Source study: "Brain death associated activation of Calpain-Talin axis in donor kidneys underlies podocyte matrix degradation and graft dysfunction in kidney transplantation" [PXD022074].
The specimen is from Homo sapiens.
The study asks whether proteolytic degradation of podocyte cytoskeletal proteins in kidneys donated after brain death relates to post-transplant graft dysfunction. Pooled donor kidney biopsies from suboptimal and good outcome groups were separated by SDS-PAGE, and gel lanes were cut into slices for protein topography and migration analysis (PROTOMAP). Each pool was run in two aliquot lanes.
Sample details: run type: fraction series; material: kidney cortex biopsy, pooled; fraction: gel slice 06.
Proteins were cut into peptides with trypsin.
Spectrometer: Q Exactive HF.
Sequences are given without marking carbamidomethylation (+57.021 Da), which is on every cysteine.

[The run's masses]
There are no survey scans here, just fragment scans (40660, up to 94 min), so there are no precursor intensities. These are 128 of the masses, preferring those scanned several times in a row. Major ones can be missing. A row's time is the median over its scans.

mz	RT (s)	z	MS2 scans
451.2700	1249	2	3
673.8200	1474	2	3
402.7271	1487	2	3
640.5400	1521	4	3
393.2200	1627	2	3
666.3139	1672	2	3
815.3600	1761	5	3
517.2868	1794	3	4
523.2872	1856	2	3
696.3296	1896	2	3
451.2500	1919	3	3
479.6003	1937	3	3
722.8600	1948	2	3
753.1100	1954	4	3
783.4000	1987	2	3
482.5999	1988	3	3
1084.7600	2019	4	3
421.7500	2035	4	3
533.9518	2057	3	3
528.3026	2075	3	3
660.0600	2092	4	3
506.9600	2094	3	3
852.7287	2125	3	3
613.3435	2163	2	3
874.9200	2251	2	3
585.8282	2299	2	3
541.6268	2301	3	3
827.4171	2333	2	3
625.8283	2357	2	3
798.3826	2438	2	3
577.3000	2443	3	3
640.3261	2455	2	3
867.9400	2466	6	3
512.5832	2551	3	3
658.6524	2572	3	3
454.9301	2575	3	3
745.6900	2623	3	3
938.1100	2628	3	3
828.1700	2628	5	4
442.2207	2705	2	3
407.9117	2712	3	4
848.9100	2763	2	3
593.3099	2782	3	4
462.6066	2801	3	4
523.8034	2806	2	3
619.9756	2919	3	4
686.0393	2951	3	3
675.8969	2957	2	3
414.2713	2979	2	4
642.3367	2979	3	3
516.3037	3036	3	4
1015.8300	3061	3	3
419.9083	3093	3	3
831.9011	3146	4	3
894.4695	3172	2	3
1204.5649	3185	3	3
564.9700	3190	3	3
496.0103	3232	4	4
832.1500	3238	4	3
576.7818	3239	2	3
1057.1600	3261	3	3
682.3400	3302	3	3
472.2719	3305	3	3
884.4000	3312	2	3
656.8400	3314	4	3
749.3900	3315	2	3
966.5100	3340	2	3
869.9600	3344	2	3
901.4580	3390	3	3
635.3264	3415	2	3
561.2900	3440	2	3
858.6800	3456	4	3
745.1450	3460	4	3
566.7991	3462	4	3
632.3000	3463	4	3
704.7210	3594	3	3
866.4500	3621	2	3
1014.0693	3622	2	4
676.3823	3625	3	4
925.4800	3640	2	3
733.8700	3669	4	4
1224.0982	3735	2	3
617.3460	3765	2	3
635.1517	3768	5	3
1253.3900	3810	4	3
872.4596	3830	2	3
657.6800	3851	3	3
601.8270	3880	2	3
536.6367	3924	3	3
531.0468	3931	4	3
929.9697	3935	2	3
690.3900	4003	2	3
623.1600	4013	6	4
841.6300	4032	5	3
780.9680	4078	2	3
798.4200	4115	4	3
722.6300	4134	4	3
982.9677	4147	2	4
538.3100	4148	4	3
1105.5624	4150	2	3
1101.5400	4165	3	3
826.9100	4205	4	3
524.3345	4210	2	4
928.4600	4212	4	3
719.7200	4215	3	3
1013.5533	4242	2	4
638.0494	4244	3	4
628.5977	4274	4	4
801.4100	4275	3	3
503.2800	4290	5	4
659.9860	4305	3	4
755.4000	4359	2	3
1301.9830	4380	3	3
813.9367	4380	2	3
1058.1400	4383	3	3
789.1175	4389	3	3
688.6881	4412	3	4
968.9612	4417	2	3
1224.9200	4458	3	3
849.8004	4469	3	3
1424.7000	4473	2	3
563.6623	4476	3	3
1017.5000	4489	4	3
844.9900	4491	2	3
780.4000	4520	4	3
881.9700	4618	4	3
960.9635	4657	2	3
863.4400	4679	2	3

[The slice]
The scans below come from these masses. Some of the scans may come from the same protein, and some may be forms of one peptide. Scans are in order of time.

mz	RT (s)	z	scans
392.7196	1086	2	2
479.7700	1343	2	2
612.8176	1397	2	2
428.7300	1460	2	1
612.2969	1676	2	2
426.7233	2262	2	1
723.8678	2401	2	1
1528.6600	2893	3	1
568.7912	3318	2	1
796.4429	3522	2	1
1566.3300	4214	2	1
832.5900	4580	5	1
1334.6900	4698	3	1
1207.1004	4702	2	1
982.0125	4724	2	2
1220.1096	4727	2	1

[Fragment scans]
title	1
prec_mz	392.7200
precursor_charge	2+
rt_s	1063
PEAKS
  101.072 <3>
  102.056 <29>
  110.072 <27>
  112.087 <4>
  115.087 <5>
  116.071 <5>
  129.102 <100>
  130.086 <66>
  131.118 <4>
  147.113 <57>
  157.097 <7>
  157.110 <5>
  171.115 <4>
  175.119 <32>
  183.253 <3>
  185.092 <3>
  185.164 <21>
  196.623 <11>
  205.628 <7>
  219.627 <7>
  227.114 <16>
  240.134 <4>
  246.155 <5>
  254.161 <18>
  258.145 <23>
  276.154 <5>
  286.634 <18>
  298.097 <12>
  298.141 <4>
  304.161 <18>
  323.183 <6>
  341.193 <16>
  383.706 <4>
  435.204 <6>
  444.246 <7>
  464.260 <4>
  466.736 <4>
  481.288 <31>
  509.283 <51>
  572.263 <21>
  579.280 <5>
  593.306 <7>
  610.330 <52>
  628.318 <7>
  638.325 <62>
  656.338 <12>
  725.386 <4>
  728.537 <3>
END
Best candidate: RPSPAEK (very strong, 99%)
Protein: Echinoderm microtubule-associated protein-like 4 (EML4, Q9HC35)
Peak annotations: 147.11 = y1+, 276.15 = y2+, 444.25 = y4+, 254.16 = b2+, 341.19 = b3+, 219.63 = b4++, 509.28 = b5+, 638.33 = b6+, 129.10 = y1-H2O+, 130.09 = y1-NH3+, 258.15 = y2-H2O+, 323.18 = b3-H2O+, 481.29 = a5+, 610.33 = a6+, 157.10 = internal-PS-CO, 185.09 = internal-PS, 298.14 = internal-PAE, 102.06 = immonium E, 112.09 = immonium R-NH3

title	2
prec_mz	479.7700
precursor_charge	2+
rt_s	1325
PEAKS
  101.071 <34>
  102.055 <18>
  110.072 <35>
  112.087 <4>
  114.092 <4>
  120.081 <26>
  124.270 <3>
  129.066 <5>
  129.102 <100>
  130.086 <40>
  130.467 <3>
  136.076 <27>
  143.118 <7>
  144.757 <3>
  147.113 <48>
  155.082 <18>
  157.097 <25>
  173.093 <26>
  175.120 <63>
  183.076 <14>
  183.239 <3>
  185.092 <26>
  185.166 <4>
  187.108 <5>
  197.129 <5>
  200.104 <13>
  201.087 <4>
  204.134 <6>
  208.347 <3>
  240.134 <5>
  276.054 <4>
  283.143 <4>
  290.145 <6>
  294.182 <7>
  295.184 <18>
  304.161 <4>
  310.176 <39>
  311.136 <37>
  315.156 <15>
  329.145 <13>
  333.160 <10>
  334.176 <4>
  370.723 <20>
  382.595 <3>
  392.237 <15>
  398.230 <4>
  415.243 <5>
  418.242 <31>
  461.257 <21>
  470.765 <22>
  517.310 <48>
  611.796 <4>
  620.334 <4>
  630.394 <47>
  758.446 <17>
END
Best candidate: EAQLVKDR (very strong, 99%)
Protein: Solute carrier family 12 member 6 (SLC12A6, Q9UHW9) (or a close relative)
Peak annotations: 175.12 = y1+, 290.15 = y2+, 418.24 = y3+, 517.31 = y4+, 630.39 = y5+, 758.45 = y6+, 415.24 = y7++, 201.09 = b2+, 329.15 = b3+, 370.72 = y6-H2O++, 183.08 = b2-H2O+, 311.14 = b3-H2O+, 102.06 = a1+, 173.09 = a2+, 470.77 = precursor-H2O++, 101.07 = immonium Q, 112.09 = immonium R-NH3

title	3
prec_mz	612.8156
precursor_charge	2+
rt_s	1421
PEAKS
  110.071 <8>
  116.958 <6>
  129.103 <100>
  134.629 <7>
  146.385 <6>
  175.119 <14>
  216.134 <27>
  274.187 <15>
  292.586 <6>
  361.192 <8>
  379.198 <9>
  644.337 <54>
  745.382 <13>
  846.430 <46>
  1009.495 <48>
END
Best candidate: SKYTTPSGEVR (very strong, 99%)
Protein: Puromycin-sensitive aminopeptidase (NPEPPS, P55786) (or a close relative)
Peak annotations: 175.12 = y1+, 274.19 = y2+, 644.34 = y6+, 745.38 = y7+, 846.43 = y8+, 1009.50 = y9+, 216.13 = b2+, 379.20 = b3+

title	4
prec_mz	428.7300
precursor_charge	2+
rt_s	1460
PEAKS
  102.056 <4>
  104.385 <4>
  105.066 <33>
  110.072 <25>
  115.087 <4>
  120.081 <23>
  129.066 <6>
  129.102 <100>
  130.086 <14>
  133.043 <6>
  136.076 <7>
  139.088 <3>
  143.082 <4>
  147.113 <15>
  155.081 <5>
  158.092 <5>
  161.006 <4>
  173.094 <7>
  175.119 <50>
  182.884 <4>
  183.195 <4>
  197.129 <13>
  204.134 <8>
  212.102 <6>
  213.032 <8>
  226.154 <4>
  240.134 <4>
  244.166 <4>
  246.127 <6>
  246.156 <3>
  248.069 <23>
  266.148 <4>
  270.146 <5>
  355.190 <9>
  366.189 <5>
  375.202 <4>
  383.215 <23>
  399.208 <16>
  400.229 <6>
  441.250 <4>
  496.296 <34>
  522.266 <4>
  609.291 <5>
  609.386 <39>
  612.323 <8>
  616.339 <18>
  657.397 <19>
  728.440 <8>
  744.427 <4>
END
Best candidate: SCLLHAR (strong, 90%)
Protein: WD repeat-containing protein 72 (WDR72, Q3MJ13)
Peak annotations: 175.12 = y1+, 246.16 = y2+, 383.22 = y3+, 496.30 = y4+, 609.39 = y5+, 248.07 = b2+, 158.09 = y1-NH3+, 366.19 = y3-NH3+, 110.07 = immonium H, 133.04 = immonium C(cam)

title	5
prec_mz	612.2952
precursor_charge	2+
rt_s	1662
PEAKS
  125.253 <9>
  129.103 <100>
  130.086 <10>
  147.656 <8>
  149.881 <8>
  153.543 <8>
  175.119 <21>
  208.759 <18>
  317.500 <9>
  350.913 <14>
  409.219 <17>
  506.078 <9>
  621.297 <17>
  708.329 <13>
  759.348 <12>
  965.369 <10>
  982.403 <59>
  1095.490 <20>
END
Best candidate: KLNCSPDSFR (very strong, 99%)
Protein: Protein transport protein Sec24B (SEC24B, O95487)
Peak annotations: 175.12 = y1+, 409.22 = y3+, 621.30 = y5+, 708.33 = y6+, 982.40 = y8+, 1095.49 = y9+, 965.37 = y8-NH3+

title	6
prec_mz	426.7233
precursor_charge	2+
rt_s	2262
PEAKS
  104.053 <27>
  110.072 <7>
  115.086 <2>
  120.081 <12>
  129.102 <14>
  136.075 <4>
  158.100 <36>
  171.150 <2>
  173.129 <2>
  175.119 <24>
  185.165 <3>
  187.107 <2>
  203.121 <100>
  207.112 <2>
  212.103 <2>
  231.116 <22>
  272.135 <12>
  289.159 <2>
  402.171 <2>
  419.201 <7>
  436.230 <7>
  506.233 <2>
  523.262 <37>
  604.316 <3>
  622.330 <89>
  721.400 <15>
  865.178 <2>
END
Best candidate: MVVSFNR (very strong, 99%)
Protein: Ras GTPase-activating-like protein IQGAP1 (IQGAP1, P46940) (or a close relative)
Peak annotations: 175.12 = y1+, 289.16 = y2+, 436.23 = y3+, 523.26 = y4+, 622.33 = y5+, 721.40 = y6+, 231.12 = b2+, 272.14 = y2-NH3+, 419.20 = y3-NH3+, 506.23 = y4-NH3+, 604.32 = y5-H2O+, 203.12 = a2+, 187.11 = internal-VS, 104.05 = immonium M, 120.08 = immonium F

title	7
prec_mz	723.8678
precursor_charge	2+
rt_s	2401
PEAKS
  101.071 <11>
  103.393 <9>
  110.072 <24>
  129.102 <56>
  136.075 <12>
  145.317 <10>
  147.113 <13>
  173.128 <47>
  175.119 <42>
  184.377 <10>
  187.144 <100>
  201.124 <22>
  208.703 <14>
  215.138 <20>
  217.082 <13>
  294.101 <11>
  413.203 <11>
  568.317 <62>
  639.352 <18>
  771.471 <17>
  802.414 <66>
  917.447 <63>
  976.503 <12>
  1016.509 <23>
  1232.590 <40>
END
Best candidate: TLSEVDYAPAGPAR (very strong, 99%)
Protein: Phosphatidylinositol 3,4,5-trisphosphate 5-phosphatase 2 (INPPL1, O15357)
Peak annotations: 175.12 = y1+, 568.32 = y6+, 639.35 = y7+, 802.41 = y8+, 917.45 = y9+, 1016.51 = y10+, 1232.59 = y12+, 215.14 = b2+, 413.20 = b4-H2O+, 187.14 = a2+, 173.13 = internal-LS-CO, 201.12 = internal-LS, 217.08 = internal-SE, 136.08 = immonium Y

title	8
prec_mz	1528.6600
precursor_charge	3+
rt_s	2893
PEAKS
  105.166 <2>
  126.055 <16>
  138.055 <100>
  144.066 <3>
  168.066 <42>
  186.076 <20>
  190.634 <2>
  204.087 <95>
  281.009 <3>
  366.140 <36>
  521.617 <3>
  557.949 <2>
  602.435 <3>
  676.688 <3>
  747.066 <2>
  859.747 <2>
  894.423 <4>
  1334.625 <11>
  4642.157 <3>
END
Best candidate: unassigned

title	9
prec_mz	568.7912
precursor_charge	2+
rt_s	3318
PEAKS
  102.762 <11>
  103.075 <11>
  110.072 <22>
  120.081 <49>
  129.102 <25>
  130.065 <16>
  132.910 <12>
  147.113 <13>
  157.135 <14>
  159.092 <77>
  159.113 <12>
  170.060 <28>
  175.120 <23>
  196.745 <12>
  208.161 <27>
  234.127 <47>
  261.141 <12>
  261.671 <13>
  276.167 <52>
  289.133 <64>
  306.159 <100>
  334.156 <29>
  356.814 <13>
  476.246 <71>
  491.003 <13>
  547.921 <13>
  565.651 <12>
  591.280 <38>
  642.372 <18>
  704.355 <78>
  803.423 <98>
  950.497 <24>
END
Best candidate: WFVLDAETR (very strong, 99%)
Protein: Echinoderm microtubule-associated protein-like 4 (EML4, Q9HC35)
Peak annotations: 175.12 = y1+, 276.17 = y2+, 476.25 = y4+, 591.28 = y5+, 704.36 = y6+, 803.42 = y7+, 950.50 = y8+, 334.16 = b2+, 306.16 = a2+, 120.08 = immonium F, 159.09 = immonium W

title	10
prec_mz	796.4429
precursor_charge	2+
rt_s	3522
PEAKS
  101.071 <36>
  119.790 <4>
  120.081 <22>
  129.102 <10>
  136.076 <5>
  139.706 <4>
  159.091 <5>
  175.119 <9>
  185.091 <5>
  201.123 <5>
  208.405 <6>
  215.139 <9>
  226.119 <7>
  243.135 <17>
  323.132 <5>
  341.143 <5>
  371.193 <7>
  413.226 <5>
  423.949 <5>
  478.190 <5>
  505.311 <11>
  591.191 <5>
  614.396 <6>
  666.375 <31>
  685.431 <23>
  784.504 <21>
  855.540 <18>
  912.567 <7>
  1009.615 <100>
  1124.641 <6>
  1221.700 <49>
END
Best candidate: LEQPDPGAVAAAAILR (very strong, 99%)
Protein: Triokinase/FMN cyclase (TKFC, Q3LXA3)
Peak annotations: 175.12 = y1+, 614.40 = y6+, 685.43 = y7+, 784.50 = y8+, 855.54 = y9+, 912.57 = y10+, 1009.62 = y11+, 505.31 = y11++, 1124.64 = y12+, 1221.70 = y13+, 243.14 = b2+, 371.19 = b3+, 666.38 = y14-H2O++, 215.14 = a2+, 226.12 = internal-QP, 341.14 = internal-QPD, 101.07 = immonium Q

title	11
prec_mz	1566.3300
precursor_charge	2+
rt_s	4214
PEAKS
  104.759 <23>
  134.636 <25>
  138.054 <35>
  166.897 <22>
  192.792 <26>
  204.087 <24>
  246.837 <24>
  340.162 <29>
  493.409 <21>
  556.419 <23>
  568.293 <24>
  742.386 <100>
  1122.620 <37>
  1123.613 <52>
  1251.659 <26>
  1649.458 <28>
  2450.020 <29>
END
Best candidate: GPGQVPTATSALSLELQEVEPLGLPQASPSR selected as M+2 (weak, 60%)
Protein: Enhancer of mRNA-decapping protein 4 (EDC4, Q6P2E9), if the peptide is right
Peak annotations: 742.39 = y7+, 1122.62 = y11+, 1251.66 = y12+, 340.16 = b4+

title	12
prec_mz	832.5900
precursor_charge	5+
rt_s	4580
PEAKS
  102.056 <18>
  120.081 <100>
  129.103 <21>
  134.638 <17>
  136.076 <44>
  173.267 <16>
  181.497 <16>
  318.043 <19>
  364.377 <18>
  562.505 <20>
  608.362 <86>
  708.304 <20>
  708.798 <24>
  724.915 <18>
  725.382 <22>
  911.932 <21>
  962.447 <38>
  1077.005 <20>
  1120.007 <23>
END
Best candidate: YEEGLVHNGWDDLEFLSDITEEDLEEAGVQDPAHKR selected as M+3 (very weak, 30%); YEEGLVHN[Deamidated]GWDDLEFLSDITEEDLEEAGVQDPAHKR selected as M+2 (very weak, 25%)
Protein: Phosphatidylinositol 3,4,5-trisphosphate 5-phosphatase 2 (INPPL1, O15357), if the peptide is right
Peak annotations (first sequence): 608.36 = y5+, 725.38 = y13++, 911.93 = y16++, 962.45 = y17++, 1120.01 = y20++, 708.30 = b12++, 102.06 = immonium E, 120.08 = immonium F, 136.08 = immonium Y

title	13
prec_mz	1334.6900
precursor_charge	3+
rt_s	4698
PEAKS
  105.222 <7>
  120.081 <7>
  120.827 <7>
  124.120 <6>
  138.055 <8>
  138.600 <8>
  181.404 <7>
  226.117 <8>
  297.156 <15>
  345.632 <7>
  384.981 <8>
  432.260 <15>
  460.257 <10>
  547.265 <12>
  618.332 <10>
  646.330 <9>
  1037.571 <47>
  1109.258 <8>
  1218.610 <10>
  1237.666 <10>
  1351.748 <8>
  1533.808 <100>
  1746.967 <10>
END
Best candidate: GVVGFWPAQSIQDDIHLYAEAAVPQAAEPIATFYGLR selected as M+1 (weak, 55%)
Protein: Methionine synthase (MTR, Q99707), if the peptide is right
Peak annotations: 1037.57 = y9+, 1237.67 = y11+, 1533.81 = y14+, 460.26 = b5+, 646.33 = b6+, 432.26 = a5+, 226.12 = internal-PQ, 297.16 = internal-PAQ, 120.08 = immonium F

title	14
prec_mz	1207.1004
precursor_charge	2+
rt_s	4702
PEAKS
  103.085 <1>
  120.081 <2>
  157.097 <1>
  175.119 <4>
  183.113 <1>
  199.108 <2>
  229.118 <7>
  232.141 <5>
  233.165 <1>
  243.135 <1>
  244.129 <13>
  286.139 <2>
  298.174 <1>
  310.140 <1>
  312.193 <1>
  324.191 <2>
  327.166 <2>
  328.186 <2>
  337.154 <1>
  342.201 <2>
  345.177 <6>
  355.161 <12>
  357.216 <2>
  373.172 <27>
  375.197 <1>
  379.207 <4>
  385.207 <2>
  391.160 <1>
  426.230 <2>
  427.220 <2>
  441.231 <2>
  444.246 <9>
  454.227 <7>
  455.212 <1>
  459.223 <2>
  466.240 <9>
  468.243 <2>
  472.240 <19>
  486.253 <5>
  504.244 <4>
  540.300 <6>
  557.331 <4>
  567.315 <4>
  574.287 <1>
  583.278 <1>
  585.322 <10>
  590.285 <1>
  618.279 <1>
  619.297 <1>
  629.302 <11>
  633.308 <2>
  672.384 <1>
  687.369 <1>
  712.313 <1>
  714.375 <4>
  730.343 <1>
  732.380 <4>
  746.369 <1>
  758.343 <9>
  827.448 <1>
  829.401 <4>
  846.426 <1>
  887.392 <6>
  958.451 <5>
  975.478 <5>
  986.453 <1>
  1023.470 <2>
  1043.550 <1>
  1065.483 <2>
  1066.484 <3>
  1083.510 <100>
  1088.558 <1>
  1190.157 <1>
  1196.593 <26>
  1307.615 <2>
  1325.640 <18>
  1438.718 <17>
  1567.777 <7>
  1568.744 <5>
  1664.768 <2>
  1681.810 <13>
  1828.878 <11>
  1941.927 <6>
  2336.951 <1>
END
Best candidate: SGVEVLFNELEIPVEEYSFGR (very strong, 99%)
Protein: Unconventional myosin-Ib (MYO1B, O43795)
Peak annotations: 175.12 = y1+, 232.14 = y2+, 379.21 = y3+, 466.24 = y4+, 629.30 = y5+, 758.34 = y6+, 887.39 = y7+, 986.45 = y8+, 1083.51 = y9+, 1196.59 = y10+, 1325.64 = y11+, 1438.72 = y12+, 1567.78 = y13+, 1681.81 = y14+, 1828.88 = y15+, 1941.93 = y16+, 244.13 = b3+, 373.17 = b4+, 472.24 = b5+, 585.32 = b6+, 732.38 = b7+, 846.43 = b8+, 975.48 = b9+, 1088.56 = b10+, 1065.48 = y9-H2O+, 1066.48 = y9-NH3+, 590.29 = y10-NH3++, 1307.62 = y11-H2O+, 1664.77 = y14-NH3+, 355.16 = b4-H2O+, 454.23 = b5-H2O+, 567.32 = b6-H2O+, 714.38 = b7-H2O+, 829.40 = b8-NH3+, 958.45 = b9-NH3+, 345.18 = a4+, 444.25 = a5+, 557.33 = a6+, 157.10 = internal-GV, 229.12 = internal-VE, 243.14 = internal-EL, 286.14 = internal-GVE, 324.19 = internal-EVL-H2O, 328.19 = internal-VEV, 342.20 = internal-EVL, 385.21 = internal-GVEV, 391.16 = internal-FNE, 455.21 = internal-PVEE, 504.24 = internal-LFNE, 618.28 = internal-PVEEY, 120.08 = immonium F

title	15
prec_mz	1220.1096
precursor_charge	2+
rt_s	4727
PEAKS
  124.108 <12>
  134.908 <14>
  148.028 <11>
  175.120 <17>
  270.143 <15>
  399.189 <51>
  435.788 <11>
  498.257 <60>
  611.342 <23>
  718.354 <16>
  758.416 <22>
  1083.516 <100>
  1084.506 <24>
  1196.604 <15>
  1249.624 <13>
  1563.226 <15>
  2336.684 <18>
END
Best candidate: [Delta:H(2)C(2)]-SGVEVLFNELEIPVEEYSFGR (weak, 40%)
Protein: Unconventional myosin-Ib (MYO1B, O43795), if the peptide is right
Peak annotations: 175.12 = y1+, 1083.52 = y9+, 1196.60 = y10+, 270.14 = b3+, 399.19 = b4+, 498.26 = b5+, 611.34 = b6+, 758.42 = b7+

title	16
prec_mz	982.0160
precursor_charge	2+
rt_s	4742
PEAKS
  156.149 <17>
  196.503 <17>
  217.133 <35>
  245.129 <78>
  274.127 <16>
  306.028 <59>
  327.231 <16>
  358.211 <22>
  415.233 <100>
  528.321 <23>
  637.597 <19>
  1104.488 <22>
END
Best candidate: [Delta:H(2)C(2)]-FALGIFAINEAVESGDVGK (weak, 40%)
Protein: Ras GTPase-activating-like protein IQGAP1 (IQGAP1, P46940), if the peptide is right
Peak annotations: 245.13 = b2+, 358.21 = b3+, 415.23 = b4+, 528.32 = b5+, 217.13 = a2+

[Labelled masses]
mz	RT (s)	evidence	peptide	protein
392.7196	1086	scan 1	RPSPAEK	EML4
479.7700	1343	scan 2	EAQLVKDR	SLC12A6 (or a close relative)
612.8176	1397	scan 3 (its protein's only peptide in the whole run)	SKYTTPSGEVR	NPEPPS (or a close relative) (rests on one peptide)
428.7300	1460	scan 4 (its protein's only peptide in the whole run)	SCLLHAR	WDR72 (rests on one peptide)
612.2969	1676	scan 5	KLNCSPDSFR	SEC24B
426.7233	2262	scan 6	MVVSFNR	IQGAP1 (or a close relative)
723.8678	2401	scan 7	TLSEVDYAPAGPAR	INPPL1
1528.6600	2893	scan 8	unassigned	-
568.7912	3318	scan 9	WFVLDAETR	EML4
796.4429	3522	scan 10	LEQPDPGAVAAAAILR	TKFC
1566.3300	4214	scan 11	GPGQVPTATSALSLELQEVEPLGLPQASPSR selected as M+2 (uncertain)	EDC4, if the peptide is right
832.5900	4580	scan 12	YEEGLVHNGWDDLEFLSDITEEDLEEAGVQDPAHKR selected as M+3 (only a guess)	INPPL1, if the peptide is right
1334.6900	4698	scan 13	GVVGFWPAQSIQDDIHLYAEAAVPQAAEPIATFYGLR selected as M+1 (uncertain)	MTR, if the peptide is right
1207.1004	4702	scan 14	SGVEVLFNELEIPVEEYSFGR	MYO1B
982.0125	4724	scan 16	[Delta:H(2)C(2)]-FALGIFAINEAVESGDVGK (only a guess)	IQGAP1, if the peptide is right
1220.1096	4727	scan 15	[Delta:H(2)C(2)]-SGVEVLFNELEIPVEEYSFGR (only a guess)	MYO1B, if the peptide is right

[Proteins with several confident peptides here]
- Scans 1 and 9: 2 peptides of Echinoderm microtubule-associated protein-like 4 (EML4, Q9HC35). These scans cover residues 174-180 and 657-665 of its 981 residues.